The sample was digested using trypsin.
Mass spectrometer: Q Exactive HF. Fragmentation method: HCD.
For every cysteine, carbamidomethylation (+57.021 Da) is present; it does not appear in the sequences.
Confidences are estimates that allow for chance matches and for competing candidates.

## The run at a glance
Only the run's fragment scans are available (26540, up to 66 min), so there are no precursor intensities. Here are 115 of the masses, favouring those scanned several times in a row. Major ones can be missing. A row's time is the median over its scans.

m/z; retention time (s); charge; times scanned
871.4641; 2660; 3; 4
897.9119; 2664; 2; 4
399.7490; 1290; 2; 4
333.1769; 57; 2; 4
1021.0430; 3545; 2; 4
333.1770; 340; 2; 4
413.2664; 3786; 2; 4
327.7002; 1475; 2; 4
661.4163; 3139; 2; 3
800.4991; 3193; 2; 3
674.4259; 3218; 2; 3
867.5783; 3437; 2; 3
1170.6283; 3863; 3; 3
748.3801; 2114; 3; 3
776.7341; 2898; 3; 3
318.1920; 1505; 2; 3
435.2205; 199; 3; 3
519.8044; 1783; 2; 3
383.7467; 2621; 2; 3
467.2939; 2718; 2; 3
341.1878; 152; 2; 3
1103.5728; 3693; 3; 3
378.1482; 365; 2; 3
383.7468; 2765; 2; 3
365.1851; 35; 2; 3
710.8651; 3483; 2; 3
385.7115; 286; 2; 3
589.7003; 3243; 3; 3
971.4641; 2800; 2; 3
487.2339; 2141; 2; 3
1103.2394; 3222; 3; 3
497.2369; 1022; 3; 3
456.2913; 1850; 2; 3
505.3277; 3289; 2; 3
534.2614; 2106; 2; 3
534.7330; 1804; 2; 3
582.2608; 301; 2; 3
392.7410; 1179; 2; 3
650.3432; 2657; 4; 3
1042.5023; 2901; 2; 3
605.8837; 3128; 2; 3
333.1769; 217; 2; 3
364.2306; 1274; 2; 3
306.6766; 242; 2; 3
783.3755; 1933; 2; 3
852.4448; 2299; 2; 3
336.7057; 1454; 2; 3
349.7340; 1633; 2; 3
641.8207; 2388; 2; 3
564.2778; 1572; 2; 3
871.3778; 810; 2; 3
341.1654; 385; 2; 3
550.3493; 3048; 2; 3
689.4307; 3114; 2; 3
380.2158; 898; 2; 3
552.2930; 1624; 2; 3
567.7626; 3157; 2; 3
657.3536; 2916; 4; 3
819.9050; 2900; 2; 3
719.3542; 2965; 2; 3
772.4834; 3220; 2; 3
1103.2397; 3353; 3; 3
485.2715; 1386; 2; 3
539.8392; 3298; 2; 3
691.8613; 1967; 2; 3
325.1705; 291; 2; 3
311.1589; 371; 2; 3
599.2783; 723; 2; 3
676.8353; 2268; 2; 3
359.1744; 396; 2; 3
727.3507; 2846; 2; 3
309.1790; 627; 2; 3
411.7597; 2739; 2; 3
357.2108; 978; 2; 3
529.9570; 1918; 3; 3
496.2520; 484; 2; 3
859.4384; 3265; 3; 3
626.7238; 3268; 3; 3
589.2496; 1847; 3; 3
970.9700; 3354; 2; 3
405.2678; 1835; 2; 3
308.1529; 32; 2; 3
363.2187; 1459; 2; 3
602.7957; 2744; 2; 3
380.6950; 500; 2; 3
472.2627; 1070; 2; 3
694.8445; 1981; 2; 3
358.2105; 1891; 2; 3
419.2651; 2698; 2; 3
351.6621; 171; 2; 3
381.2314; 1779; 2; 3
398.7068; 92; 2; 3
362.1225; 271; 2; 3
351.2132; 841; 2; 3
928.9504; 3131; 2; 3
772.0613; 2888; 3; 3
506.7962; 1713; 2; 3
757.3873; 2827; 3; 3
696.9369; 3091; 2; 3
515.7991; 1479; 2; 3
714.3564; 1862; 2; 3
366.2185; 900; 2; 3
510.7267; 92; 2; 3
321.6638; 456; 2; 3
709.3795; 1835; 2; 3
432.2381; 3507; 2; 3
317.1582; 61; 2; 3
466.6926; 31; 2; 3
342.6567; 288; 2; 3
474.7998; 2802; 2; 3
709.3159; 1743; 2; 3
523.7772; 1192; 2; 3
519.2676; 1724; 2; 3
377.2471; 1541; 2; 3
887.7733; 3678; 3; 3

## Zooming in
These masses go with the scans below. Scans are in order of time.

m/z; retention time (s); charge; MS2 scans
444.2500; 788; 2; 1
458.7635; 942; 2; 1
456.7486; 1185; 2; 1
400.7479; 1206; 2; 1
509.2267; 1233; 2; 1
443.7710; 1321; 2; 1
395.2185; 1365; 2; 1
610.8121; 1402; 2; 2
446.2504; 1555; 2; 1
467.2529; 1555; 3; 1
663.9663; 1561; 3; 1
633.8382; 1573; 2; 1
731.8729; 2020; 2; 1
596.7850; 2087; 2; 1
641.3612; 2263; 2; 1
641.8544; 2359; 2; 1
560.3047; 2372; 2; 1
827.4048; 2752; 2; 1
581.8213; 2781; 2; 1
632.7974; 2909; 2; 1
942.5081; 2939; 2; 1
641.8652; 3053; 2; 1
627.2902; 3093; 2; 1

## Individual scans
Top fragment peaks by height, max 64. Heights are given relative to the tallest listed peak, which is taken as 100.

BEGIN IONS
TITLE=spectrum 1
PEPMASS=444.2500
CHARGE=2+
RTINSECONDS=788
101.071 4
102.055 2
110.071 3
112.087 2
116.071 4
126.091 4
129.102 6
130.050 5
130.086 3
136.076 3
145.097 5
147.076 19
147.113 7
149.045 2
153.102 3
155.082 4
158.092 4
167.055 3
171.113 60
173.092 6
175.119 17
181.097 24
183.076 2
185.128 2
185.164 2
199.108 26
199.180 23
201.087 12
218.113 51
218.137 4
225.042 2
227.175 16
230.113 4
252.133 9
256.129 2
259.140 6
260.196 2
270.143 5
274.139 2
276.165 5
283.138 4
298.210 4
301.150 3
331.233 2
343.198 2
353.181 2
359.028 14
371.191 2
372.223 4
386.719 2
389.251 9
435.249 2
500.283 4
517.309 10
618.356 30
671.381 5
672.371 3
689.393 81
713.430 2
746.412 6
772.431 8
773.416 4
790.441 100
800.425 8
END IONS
Best hit: PTATQLTR
Probability: 99%
Alternatives: none
Ions assigned:
101.07: imm(Q)
112.09: imm(R-NH3)
145.10: int(TA-CO)
155.08: int(TA-H2O)
158.09: y1-NH3
171.11: a2
173.09: int(TA)
175.12: y1
181.10: b2-H2O
199.11: b2
230.11: int(TQ)
252.13: b3-H2O
256.13: int(TAT-H2O)
259.14: y2-NH3
270.14: b3
274.14: int(TAT)
276.17: y2
283.14: int(ATQ-H2O)
301.15: int(ATQ)
343.20: a4
353.18: b4-H2O
371.19: b4
372.22: y3-NH3
386.72: y7-H2O++
389.25: y3
435.25: p-H2O++
500.28: y4-NH3
517.31: y4
618.36: y5
671.38: y6-H2O
672.37: y6-NH3
689.39: y6
772.43: y7-H2O
773.42: y7-NH3
790.44: y7

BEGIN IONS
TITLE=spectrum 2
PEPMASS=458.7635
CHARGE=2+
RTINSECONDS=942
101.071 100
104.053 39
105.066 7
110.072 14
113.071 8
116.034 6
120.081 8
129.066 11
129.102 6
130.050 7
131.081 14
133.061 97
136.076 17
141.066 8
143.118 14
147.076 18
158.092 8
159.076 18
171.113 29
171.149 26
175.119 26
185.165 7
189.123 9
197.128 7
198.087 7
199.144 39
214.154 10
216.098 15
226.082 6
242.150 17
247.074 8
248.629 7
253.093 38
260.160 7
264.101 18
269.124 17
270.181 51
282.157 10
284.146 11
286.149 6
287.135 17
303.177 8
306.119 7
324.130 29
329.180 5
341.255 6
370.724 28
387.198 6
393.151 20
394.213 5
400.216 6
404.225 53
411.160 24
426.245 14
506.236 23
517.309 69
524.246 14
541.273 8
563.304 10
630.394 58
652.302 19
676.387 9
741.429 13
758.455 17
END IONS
Best hit: ASQLITQR
Probability: 99%
Alternatives: none
Ions assigned:
101.07: imm(Q)
131.08: a2
141.07: b2-H2O
158.09: y1-NH3
159.08: b2
175.12: y1
269.12: b3-H2O
286.15: y2-NH3
287.14: b3
303.18: y2
329.18: int(SQL)
370.72: y6-H2O++
387.20: y3-NH3
400.22: b4
404.23: y3
517.31: y4
630.39: y5
741.43: y6-NH3
758.46: y6

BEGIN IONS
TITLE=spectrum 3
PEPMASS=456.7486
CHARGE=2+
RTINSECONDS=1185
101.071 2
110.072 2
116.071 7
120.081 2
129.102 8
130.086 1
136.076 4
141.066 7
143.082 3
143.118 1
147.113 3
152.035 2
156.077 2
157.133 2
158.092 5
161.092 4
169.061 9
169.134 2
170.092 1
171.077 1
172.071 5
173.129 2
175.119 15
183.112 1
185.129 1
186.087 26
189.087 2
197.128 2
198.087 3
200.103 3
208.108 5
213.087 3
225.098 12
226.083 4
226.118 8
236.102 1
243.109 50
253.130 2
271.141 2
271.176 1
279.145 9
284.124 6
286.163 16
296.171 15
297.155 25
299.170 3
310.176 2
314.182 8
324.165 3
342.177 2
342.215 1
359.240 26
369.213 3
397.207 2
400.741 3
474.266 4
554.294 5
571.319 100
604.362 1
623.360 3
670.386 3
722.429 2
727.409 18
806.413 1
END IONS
Best hit: ANGVPDAIR
Probability: 99%
Alternatives: none
Ions assigned:
157.13: int(AI-CO)
158.09: a2
169.06: b2-NH3
169.13: int(VP-CO)
172.07: int(NG)
175.12: y1
185.13: int(AI)
186.09: b2
197.13: int(VP)
213.09: int(PD)
225.10: b3-H2O
226.08: b3-NH3
243.11: b3
271.14: int(NGV)
271.18: y2-NH3
284.12: int(PDA)
286.16: y5++
314.18: a4
324.17: b4-H2O
342.18: b4
342.22: y3-NH3
359.24: y3
397.21: int(PDAI)
474.27: y4
554.29: y5-NH3
571.32: y5
670.39: y6
727.41: y7

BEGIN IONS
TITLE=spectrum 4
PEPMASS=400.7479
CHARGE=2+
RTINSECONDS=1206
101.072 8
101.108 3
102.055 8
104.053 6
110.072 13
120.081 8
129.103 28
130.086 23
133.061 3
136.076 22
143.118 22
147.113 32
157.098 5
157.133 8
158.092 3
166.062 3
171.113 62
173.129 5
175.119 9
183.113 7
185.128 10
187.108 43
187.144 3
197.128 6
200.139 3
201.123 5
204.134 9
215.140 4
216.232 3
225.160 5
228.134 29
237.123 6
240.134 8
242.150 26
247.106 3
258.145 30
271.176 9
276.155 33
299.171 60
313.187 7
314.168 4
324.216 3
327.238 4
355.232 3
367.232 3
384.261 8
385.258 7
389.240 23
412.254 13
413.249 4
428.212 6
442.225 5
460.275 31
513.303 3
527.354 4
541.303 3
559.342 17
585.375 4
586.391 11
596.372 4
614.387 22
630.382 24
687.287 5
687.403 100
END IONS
Best hit: IGAVAIEK
Probability: 99%
Alternatives: none
Ions assigned:
101.11: imm(K)
102.06: imm(E)
129.10: y1-H2O
130.09: y1-NH3
143.12: a2
147.11: y1
157.13: int(AI-CO)
171.11: b2
185.13: int(AI)
228.13: int(GAV)
242.15: b3
258.15: y2-H2O
276.16: y2
299.17: int(GAVA)
314.17: int(AIE)
355.23: int(AVAI)
384.26: a5
389.24: y3
412.25: b5
460.28: y4
559.34: y5
630.38: y6
687.40: y7

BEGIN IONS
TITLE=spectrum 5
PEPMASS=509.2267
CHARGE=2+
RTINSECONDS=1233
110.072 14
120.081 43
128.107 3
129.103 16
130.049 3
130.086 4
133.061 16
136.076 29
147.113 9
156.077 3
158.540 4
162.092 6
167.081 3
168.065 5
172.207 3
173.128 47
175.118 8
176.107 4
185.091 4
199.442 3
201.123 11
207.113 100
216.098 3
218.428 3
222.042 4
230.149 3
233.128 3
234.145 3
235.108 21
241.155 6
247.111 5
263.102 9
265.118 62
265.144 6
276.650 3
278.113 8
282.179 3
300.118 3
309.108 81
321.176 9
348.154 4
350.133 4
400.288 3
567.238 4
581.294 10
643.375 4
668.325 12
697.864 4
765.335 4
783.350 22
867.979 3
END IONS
Best hit: SFDSPYSSK
Probability: 90%
Alternatives: none
Ions assigned:
120.08: imm(F)
129.10: y1-H2O
130.09: y1-NH3
136.08: imm(Y)
147.11: y1
167.08: int(SP-H2O)
185.09: int(SP)
207.11: a2
234.15: y2
235.11: b2
263.10: int(FD)
300.12: int(DSP)
321.18: y3
348.15: int(SPY)
350.13: b3
581.29: y5
668.33: y6
765.34: y7-H2O
783.35: y7

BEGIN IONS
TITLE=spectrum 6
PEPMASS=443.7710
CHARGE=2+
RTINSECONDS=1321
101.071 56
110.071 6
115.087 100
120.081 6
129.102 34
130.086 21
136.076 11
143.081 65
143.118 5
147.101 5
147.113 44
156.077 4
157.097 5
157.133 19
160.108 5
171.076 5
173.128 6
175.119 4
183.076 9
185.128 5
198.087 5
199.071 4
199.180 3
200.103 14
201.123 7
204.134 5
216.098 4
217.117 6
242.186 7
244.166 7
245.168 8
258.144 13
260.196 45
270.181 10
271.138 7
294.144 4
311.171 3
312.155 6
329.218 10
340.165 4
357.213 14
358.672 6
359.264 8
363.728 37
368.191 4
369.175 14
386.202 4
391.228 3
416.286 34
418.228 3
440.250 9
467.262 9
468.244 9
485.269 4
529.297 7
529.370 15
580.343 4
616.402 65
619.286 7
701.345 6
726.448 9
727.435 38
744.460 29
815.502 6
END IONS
Best hit: AAQSLGVIK
Probability: 99%
Alternatives: none
Ions assigned:
101.07: imm(Q)
115.09: a2
129.10: y1-H2O
130.09: y1-NH3
143.08: b2
147.11: y1
157.10: int(GV)
173.13: int(SL-CO)
198.09: int(QS-H2O)
200.10: int(AQ)
201.12: int(SL)
216.10: int(QS)
242.19: y2-H2O
258.14: int(SLG)
260.20: y2
270.18: int(LGV)
271.14: b3
340.17: b4-H2O
357.21: int(SLGV)
359.26: y3
363.73: y7-H2O++
386.20: int(QSLG)
416.29: y4
529.37: y5
616.40: y6
726.45: y7-H2O
727.44: y7-NH3
744.46: y7
815.50: y8

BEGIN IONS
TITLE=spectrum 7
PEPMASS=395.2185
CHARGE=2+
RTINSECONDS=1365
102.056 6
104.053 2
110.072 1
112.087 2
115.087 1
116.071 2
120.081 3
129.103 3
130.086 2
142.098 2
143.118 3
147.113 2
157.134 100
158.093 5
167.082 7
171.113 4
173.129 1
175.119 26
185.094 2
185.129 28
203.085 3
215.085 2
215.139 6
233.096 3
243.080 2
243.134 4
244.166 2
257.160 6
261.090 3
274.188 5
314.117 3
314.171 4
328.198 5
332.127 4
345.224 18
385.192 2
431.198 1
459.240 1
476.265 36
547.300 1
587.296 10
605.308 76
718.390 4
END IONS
Best hit: ALEMAVR
Probability: 99%
Alternatives: none
Ions assigned:
102.06: imm(E)
104.05: imm(M)
112.09: imm(R-NH3)
143.12: int(AV-CO)
157.13: a2
158.09: y1-NH3
171.11: int(AV)
175.12: y1
185.13: b2
203.09: int(MA)
215.14: int(LE-CO)
233.10: int(EM-CO)
243.08: int(EM-H2O)
243.13: int(LE)
257.16: y2-NH3
261.09: int(EM)
274.19: y2
314.12: int(EMA-H2O)
314.17: b3
328.20: y3-NH3
332.13: int(EMA)
345.22: y3
431.20: int(EMAV)
459.24: y4-NH3
476.27: y4
587.30: y5-H2O
605.31: y5
718.39: y6

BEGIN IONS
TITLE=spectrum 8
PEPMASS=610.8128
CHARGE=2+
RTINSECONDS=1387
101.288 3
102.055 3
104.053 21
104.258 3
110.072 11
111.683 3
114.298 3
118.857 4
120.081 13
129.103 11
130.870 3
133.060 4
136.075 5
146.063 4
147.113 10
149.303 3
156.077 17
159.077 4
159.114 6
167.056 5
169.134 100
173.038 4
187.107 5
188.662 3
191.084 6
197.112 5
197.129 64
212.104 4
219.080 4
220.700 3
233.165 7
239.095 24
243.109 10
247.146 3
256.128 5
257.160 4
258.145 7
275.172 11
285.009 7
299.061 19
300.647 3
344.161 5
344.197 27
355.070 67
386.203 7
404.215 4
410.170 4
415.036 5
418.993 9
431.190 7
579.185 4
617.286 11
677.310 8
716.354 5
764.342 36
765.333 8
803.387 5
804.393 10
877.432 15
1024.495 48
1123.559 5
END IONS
Best hit: PVFISGSEEQK
Probability: 99%
Alternatives: none
Ions assigned:
102.06: imm(E)
120.08: imm(F)
129.10: y1-H2O
147.11: y1
169.13: a2
197.13: b2
247.15: int(VF)
257.16: y2-H2O
258.15: y2-NH3
275.17: y2
344.20: b3
386.20: y3-H2O
404.22: y3
677.31: y6
764.34: y7
877.43: y8
1024.50: y9
1123.56: y10

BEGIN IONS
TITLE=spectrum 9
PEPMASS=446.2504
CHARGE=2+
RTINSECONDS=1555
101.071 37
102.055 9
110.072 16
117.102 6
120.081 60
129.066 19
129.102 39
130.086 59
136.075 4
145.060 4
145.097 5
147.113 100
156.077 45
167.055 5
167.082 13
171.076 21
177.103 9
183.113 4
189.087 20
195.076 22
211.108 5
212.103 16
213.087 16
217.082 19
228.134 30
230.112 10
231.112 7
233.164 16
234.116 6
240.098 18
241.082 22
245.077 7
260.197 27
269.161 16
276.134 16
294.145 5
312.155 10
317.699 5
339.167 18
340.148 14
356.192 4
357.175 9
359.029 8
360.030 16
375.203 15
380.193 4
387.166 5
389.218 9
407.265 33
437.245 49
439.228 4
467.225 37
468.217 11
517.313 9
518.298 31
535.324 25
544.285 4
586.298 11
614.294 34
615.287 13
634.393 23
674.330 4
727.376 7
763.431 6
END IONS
Best hit: QEVQFIK
Probability: 99%
Alternatives: none
Ions assigned:
101.07: a1
102.06: imm(E)
120.08: imm(F)
129.10: y1-H2O
130.09: y1-NH3
147.11: y1
228.13: int(VQ)
230.11: a2
240.10: b2-H2O
241.08: b2-NH3
260.20: y2
276.13: int(QF)
317.70: y5++
339.17: b3-H2O
340.15: b3-NH3
357.18: b3
375.20: int(VQF)
389.22: int(QFI)
407.27: y3
437.25: p-H2O++
467.23: b4-H2O
517.31: y4-H2O
518.30: y4-NH3
535.32: y4
614.29: b5-H2O
634.39: y5
727.38: b6-H2O
763.43: y6

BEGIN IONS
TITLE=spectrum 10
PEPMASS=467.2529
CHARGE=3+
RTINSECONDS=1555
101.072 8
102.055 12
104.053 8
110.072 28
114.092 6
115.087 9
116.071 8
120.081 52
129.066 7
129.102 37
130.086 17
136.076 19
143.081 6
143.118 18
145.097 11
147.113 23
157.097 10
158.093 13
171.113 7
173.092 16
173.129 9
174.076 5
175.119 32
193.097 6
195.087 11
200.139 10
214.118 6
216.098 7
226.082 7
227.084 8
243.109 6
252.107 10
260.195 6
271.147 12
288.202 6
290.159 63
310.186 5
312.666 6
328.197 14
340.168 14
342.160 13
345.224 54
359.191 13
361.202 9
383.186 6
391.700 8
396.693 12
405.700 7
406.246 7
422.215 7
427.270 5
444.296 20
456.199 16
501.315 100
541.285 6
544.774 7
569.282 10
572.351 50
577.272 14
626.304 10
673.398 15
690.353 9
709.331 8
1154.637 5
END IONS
Best hit: FGHNIGTTAGVGIR
Probability: 99%
Alternatives: none
Ions assigned:
101.07: int(AG-CO)
110.07: imm(H)
120.08: imm(F)
129.07: int(AG)
129.10: int(GV-CO)
143.12: int(IG-CO)
145.10: int(TA-CO)
157.10: int(GV)
158.09: y1-NH3
171.11: int(IG)
173.09: int(TA)
175.12: y1
195.09: int(GH)
214.12: int(GVG)
252.11: int(HN)
288.20: y2
328.20: y3-NH3
342.16: b3
345.22: y3
405.70: b8-H2O++
422.22: int(GHNI)
427.27: y4-NH3
444.30: y4
456.20: b4
501.32: y5
541.29: a5
569.28: b5
572.35: y6
626.30: b6
673.40: y7

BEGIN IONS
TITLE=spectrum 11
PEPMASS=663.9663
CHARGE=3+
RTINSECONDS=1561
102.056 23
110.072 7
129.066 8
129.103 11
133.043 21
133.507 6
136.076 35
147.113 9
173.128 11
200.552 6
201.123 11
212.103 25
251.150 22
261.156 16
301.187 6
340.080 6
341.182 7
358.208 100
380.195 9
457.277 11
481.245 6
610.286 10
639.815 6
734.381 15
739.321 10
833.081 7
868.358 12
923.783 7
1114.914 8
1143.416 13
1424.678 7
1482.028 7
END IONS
Best hit: LHETEEECDLNYVPNK
Probability: 99%
Alternatives: none
Ions assigned:
102.06: imm(E)
110.07: imm(H)
129.10: y1-H2O
133.04: imm(C(cam))
136.08: imm(Y)
147.11: y1
212.10: int(PN)
251.15: b2
261.16: y2
341.18: y3-NH3
358.21: y3
380.20: b3
457.28: y4
481.25: b4
610.29: b5
734.38: y6
739.32: b6
868.36: b7
1143.42: b9

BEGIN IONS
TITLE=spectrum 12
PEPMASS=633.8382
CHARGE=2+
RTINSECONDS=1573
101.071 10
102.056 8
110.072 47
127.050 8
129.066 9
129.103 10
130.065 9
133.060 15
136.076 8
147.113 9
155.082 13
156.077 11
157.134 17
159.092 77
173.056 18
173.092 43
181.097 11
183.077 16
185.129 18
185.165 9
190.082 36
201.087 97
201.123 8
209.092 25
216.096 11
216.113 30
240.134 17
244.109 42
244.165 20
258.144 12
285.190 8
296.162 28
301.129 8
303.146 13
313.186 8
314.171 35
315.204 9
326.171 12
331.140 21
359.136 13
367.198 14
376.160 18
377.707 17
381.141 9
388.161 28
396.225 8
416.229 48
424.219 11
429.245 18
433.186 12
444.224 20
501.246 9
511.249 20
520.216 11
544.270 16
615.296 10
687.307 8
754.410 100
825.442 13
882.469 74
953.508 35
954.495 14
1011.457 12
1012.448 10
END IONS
Best hit: EALAGAPLDNAPK
Probability: 99%
Alternatives: none
Ions assigned:
101.07: int(AG-CO)
102.06: a1
129.07: int(AG)
129.10: y1-H2O
147.11: y1
157.13: int(AL-CO)
173.09: a2
183.08: b2-H2O
185.13: int(AL)
201.09: b2
244.17: y2
296.16: b3-H2O
313.19: int(ALAG)
314.17: b3
315.20: y3
326.17: int(PLD)
367.20: b4-H2O
377.71: y7++
424.22: b5-H2O
429.25: y4
511.25: int(PLDNA)
544.27: y5
754.41: y7
825.44: y8
882.47: y9
953.51: y10

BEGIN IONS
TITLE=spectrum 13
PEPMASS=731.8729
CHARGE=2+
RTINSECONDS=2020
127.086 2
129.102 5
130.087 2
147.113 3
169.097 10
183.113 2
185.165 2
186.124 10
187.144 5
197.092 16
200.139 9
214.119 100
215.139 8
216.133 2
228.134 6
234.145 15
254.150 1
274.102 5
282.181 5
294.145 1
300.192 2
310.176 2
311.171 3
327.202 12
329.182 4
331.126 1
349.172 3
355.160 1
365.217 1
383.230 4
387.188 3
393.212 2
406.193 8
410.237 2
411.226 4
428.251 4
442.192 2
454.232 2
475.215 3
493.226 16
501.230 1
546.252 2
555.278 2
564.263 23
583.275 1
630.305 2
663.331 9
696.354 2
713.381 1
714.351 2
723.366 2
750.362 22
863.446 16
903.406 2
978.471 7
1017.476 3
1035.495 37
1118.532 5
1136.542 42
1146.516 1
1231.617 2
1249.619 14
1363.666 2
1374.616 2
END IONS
Best hit: VNLTGDLSVASGDSK
Probability: 99%
Alternatives: none
Ions assigned:
129.10: y1-H2O
130.09: y1-NH3
147.11: y1
186.12: a2
187.14: int(LT-CO)
197.09: b2-NH3
200.14: int(NL-CO)
214.12: b2
215.14: int(LT)
216.13: y2-H2O
228.13: int(NL)
234.15: y2
274.10: int(TGD)
282.18: int(LSV-H2O)
300.19: int(LSV)
310.18: b3-NH3
311.17: int(NLT-H2O)
327.20: b3
329.18: int(NLT)
331.13: int(ASGD)
349.17: y3
387.19: int(LTGD)
406.19: y4
410.24: b4-H2O
411.23: b4-NH3
428.25: b4
475.22: y5-H2O
493.23: y5
546.25: y6-H2O
564.26: y6
583.28: b6-NH3
663.33: y7
696.35: b7-NH3
713.38: b7
723.37: p-NH3++
750.36: y8
863.45: y9
978.47: y10
1017.48: y11-H2O
1035.50: y11
1118.53: y12-H2O
1136.54: y12
1231.62: y13-H2O
1249.62: y13
1363.67: y14

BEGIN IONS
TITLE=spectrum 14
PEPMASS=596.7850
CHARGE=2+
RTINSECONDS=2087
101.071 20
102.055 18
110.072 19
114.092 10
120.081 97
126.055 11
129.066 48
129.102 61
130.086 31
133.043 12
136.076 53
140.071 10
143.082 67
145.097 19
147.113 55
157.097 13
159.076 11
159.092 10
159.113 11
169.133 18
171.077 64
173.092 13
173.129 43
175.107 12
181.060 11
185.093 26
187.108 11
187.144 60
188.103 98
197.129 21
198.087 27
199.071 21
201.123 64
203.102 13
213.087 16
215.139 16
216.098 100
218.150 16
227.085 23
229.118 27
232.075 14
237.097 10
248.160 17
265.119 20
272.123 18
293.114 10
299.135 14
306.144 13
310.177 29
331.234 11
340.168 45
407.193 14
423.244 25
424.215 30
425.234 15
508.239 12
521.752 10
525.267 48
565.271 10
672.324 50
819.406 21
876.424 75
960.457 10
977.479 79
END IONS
Best hit: NTTGFFTNYK
Probability: 99%
Alternatives: none
Ions assigned:
120.08: imm(F)
129.10: y1-H2O
130.09: y1-NH3
136.08: imm(Y)
147.11: y1
159.08: int(TG)
175.11: int(TT-CO)
185.09: int(TT-H2O)
188.10: a2
198.09: b2-H2O
199.07: b2-NH3
203.10: int(TT)
216.10: b2
299.14: b3-H2O
306.14: int(TGF)
310.18: y2
407.19: y3-NH3
424.22: y3
508.24: y4-NH3
525.27: y4
819.41: y6
876.42: y7
960.46: y8-NH3
977.48: y8

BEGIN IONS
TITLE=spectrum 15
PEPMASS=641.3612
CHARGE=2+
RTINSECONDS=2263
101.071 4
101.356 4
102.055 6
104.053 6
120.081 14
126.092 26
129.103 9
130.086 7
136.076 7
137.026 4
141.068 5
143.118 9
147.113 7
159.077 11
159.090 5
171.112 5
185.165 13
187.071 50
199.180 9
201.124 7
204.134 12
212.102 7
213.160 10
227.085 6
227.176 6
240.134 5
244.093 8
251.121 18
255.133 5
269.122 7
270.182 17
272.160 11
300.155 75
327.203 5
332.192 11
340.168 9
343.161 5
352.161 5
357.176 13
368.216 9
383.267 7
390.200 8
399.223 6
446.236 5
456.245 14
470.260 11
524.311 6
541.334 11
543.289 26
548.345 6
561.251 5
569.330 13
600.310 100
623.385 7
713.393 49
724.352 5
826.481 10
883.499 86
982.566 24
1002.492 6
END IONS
Best hit: GEIVGLLGPNGAGK
Probability: 99%
Alternatives: none
Ions assigned:
102.06: imm(E)
129.10: y1-H2O
130.09: y1-NH3
143.12: int(GL-CO)
147.11: y1
159.08: a2
171.11: int(GL)
185.17: int(IV-CO)
187.07: b2
199.18: int(LL-CO)
204.13: y2
212.10: int(PN)
213.16: int(IV)
227.18: int(LL)
269.12: int(GPN)
270.18: int(IVG)
272.16: a3
300.16: b3
332.19: y4
383.27: int(IVGL)
399.22: b4
446.24: y5
456.25: b5
541.33: a6
543.29: y6
569.33: b6
600.31: y7
713.39: y8
826.48: y9
883.50: y10
982.57: y11

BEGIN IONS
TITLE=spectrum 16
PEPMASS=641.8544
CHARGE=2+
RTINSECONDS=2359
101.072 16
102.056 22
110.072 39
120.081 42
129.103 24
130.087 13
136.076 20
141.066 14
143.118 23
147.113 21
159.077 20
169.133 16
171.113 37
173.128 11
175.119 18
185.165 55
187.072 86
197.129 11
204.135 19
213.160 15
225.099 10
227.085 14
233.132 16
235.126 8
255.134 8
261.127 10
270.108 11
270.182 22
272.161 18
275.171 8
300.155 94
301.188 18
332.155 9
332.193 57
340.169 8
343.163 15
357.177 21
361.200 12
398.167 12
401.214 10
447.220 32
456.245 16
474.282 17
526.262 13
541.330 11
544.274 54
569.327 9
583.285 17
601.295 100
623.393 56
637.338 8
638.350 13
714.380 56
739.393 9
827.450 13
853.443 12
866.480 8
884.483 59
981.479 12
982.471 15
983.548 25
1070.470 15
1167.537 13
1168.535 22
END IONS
Against scan 15, the neutral mass is about 0.99 Da heavier. Recurring here: scan 15's b2, b3, b5, b6, y1, y2 and y4. Shifted by that mass: that scan's y5 to 447.22, y6 to 544.27, y7 to 601.30, y8 to 714.38, y10 to 884.48.
Best hit: GEIVGLLGPN(deam)GAGK
Probability: 99%
Alternatives: none
Ions assigned:
102.06: imm(E)
129.10: y1-H2O
130.09: y1-NH3
143.12: int(GL-CO)
147.11: y1
159.08: a2
171.11: int(GL)
185.17: int(IV-CO)
187.07: b2
204.14: y2
213.16: int(IV)
270.11: int(GPN(deam))
270.18: int(IVG)
272.16: a3
275.17: y3
300.16: b3
332.19: y4
398.17: int(PN(deam)GAG)
447.22: y5
456.25: b5
541.33: a6
544.27: y6
569.33: b6
601.30: y7
714.38: y8
884.48: y10
983.55: y11

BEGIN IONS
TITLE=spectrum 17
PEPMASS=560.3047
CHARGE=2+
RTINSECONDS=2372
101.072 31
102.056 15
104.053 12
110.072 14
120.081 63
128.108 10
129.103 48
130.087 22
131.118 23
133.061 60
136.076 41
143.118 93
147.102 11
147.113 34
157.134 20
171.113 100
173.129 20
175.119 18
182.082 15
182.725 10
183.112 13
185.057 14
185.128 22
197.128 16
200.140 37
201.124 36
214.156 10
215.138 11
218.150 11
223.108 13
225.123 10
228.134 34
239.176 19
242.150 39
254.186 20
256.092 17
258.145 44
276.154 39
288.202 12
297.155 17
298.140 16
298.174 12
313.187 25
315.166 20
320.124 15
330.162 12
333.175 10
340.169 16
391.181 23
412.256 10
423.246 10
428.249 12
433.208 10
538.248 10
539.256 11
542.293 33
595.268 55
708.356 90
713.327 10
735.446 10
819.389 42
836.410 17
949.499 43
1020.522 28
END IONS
Best hit: VALQLGFDEK
Probability: 99%
Alternatives: none
Ions assigned:
101.07: imm(Q)
102.06: imm(E)
120.08: imm(F)
129.10: y1-H2O
130.09: y1-NH3
143.12: a2
147.11: y1
157.13: int(AL-CO)
171.11: b2
185.13: int(AL)
214.16: int(LQ-CO)
242.15: int(LQ)
258.15: y2-H2O
276.15: y2
298.14: y5++
313.19: int(ALQ)
320.12: int(GFD)
391.18: y3
412.26: b4
433.21: int(LGFD)
538.25: y4
595.27: y5
708.36: y6
819.39: y7-NH3
836.41: y7
949.50: y8
1020.52: y9

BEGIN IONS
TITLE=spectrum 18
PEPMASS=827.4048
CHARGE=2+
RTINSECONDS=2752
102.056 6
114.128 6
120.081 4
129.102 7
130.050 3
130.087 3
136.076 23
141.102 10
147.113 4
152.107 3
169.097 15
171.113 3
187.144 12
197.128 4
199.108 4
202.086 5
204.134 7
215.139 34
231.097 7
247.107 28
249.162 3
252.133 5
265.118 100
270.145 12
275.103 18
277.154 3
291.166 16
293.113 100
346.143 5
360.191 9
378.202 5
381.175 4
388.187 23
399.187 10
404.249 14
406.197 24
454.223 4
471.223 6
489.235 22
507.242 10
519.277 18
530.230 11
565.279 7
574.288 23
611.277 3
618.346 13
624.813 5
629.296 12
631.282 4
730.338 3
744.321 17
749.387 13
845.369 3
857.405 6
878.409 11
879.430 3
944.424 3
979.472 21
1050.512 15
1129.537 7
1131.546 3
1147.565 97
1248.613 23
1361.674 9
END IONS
Best hit: EYLTPATEMVDLSGK
Probability: 99%
Alternatives: none
Ions assigned:
102.06: a1
129.10: y1-H2O
130.09: y1-NH3
136.08: imm(Y)
141.10: int(PA-CO)
147.11: y1
169.10: int(PA)
171.11: int(TP-CO)
187.14: int(LT-CO)
197.13: int(LT-H2O)
199.11: int(TP)
204.13: y2
215.14: int(LT)
231.10: int(TE)
249.16: int(YL-CO)
252.13: int(TPA-H2O)
265.12: a2
270.15: int(TPA)
275.10: b2-H2O
277.15: int(YL)
291.17: y3
293.11: b2
346.14: int(MVD)
378.20: a3
388.19: b3-H2O
399.19: int(PATE)
404.25: y4
406.20: b3
489.24: b4-H2O
507.24: b4
519.28: y5
530.23: int(PATEM)
565.28: y11-H2O++
574.29: y11++
618.35: y6
624.81: y12++
629.30: int(PATEMV)
749.39: y7
979.47: y9
1050.51: y10
1147.57: y11
1248.61: y12

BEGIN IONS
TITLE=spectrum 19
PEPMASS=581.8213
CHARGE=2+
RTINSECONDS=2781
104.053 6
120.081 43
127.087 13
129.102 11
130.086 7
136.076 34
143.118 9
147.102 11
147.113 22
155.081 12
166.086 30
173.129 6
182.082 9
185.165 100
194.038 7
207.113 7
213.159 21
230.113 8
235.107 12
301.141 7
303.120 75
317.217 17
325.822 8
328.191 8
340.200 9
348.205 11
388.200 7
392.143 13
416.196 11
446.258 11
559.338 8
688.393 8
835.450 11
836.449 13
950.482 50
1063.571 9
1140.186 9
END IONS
Best hit: VIDFEIEGIK
Probability: 99%
Alternatives: none
Ions assigned:
120.08: imm(F)
129.10: y1-H2O
130.09: y1-NH3
147.11: y1
185.17: a2
213.16: b2
317.22: y3
328.19: b3
392.14: int(DFE)
446.26: y4
559.34: y5
688.39: y6
835.45: y7
950.48: y8
1063.57: y9

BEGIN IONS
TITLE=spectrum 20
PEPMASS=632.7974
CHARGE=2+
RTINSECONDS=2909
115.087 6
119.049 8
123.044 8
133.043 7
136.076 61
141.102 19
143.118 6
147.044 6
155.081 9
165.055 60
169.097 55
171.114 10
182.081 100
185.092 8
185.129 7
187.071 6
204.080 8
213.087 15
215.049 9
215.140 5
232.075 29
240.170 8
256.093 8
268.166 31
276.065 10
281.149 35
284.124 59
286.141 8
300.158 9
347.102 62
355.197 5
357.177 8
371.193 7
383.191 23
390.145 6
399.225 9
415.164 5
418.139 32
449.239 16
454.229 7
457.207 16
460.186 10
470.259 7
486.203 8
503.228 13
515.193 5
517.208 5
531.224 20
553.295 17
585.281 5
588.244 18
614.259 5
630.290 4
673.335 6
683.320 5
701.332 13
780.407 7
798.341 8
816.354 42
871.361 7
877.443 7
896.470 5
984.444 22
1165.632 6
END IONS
Best hit: ACDALGLDPAVY
Probability: 99%
Alternatives: none
Ions assigned:
133.04: imm(C(cam))
136.08: imm(Y)
141.10: int(PA-CO)
143.12: int(LG-CO)
169.10: int(PA)
171.11: int(LG)
182.08: y1
185.09: int(DP-CO)
185.13: int(AL)
187.07: int(DA)
204.08: a2
213.09: int(DP)
232.08: b2
268.17: int(PAV)
276.07: int(CD)
281.15: y2
284.12: int(DPA)
286.14: int(GLD)
300.16: int(DAL)
347.10: b3
357.18: int(DALG)
383.19: int(GLDP)
390.15: a4
399.23: int(LGLD)
418.14: b4
449.24: y4
460.19: int(CDAL)
503.23: a5
531.22: b5
588.24: b6
673.34: a7
683.32: b7-H2O
701.33: b7
798.34: b8-H2O
816.35: b8
984.44: b10

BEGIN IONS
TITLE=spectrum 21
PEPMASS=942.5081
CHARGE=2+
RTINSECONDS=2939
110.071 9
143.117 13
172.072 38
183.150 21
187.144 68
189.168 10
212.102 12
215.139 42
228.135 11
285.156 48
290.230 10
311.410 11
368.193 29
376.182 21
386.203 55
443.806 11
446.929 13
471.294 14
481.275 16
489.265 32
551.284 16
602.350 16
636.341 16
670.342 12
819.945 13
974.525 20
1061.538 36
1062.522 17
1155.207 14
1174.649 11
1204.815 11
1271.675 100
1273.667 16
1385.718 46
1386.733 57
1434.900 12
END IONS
Best hit: TINGINPISSGDILLNDK
Probability: 99%
Alternatives: none
Ions assigned:
172.07: int(NG)
187.14: a2
212.10: int(NP)
215.14: b2
228.14: int(IN)
285.16: int(ING)
368.19: b4-H2O
376.18: y3
386.20: b4
481.28: b5-H2O
489.27: y4
602.35: y5
636.34: y12++
974.53: y9
1061.54: y10
1174.65: y11
1271.68: y12
1385.72: y13
1386.73: y13 13C

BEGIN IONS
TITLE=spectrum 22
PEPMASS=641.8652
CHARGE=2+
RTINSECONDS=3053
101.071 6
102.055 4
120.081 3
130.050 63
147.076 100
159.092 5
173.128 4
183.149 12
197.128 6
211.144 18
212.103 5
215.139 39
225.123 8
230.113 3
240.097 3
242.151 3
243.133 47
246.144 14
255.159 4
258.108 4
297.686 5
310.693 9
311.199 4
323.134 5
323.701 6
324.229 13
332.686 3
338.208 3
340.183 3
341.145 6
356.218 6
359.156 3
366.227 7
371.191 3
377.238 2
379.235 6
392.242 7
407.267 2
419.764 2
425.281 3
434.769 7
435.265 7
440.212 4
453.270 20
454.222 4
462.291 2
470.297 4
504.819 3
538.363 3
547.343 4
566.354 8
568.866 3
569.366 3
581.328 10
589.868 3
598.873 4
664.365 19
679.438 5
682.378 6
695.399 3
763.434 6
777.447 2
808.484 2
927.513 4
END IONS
Best hit: ELLPLLEQTVQ
Probability: 99%
Alternatives: none
Ions assigned:
101.07: imm(Q)
102.06: a1
130.05: y1-NH3
147.08: y1
183.15: int(LP-CO)
211.14: int(LP)
212.10: int(QT-H2O)
215.14: a2
225.12: b2-H2O
230.11: int(QT)
240.10: int(EQ-H2O)
243.13: b2
246.14: y2
258.11: int(EQ)
324.23: int(LLP)
338.21: b3-H2O
341.15: int(EQT-H2O)
356.22: b3
359.16: int(EQT)
371.19: int(LEQ)
453.27: b4
538.36: a5
566.35: b5
581.33: int(PLLEQ)
679.44: b6
682.38: int(PLLEQT)
808.48: b7
927.51: y8

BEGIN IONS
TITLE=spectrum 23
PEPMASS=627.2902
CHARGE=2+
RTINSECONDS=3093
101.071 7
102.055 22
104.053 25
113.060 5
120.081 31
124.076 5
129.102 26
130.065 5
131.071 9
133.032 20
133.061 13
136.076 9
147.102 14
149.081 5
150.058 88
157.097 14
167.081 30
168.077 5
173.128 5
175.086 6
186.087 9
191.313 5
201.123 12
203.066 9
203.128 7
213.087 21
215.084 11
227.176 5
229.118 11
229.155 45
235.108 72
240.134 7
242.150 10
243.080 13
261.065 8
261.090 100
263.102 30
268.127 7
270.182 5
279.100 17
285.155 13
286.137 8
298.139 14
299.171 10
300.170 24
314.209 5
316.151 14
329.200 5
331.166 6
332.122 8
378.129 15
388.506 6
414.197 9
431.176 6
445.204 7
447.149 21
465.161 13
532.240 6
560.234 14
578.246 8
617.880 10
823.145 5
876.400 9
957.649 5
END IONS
Best hit: DFDSLLQGVEM
Probability: 99%
Alternatives: none
Ions assigned:
101.07: imm(Q)
102.06: imm(E)
104.05: imm(M)
120.08: imm(F)
129.10: int(GV-CO)
150.06: y1
157.10: int(GV)
173.13: int(SL-CO)
186.09: int(QG)
201.12: int(SL)
203.07: int(DS)
227.18: int(LL)
229.12: int(VE)
235.11: a2
242.15: int(LQ)
261.09: y2-H2O
263.10: b2
268.13: int(GVE-H2O)
279.10: y2
285.16: int(QGV)
286.14: int(GVE)
298.14: int(DSL-H2O)
299.17: int(LQG)
314.21: int(SLL)
316.15: int(DSL)
378.13: b3
414.20: int(QGVE)
447.15: b4-H2O
465.16: b4
560.23: b5-H2O
578.25: b5
876.40: b8

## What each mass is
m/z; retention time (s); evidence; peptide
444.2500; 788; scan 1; PTATQLTR
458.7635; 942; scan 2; ASQLITQR
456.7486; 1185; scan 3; ANGVPDAIR
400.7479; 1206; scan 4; IGAVAIEK
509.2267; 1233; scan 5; SFDSPYSSK
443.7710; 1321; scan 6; AAQSLGVIK
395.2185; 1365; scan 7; ALEMAVR
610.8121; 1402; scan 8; PVFISGSEEQK
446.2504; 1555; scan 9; QEVQFIK
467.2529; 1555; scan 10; FGHNIGTTAGVGIR
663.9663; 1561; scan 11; LHETEEECDLNYVPNK
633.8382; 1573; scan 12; EALAGAPLDNAPK
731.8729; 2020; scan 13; VNLTGDLSVASGDSK
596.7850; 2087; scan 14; NTTGFFTNYK
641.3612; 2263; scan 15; GEIVGLLGPNGAGK
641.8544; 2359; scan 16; GEIVGLLGPN(deam)GAGK
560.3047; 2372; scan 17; VALQLGFDEK
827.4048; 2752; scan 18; EYLTPATEMVDLSGK
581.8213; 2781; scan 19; VIDFEIEGIK
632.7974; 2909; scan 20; ACDALGLDPAVY
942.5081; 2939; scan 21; TINGINPISSGDILLNDK
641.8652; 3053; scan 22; ELLPLLEQTVQ
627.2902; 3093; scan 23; DFDSLLQGVEM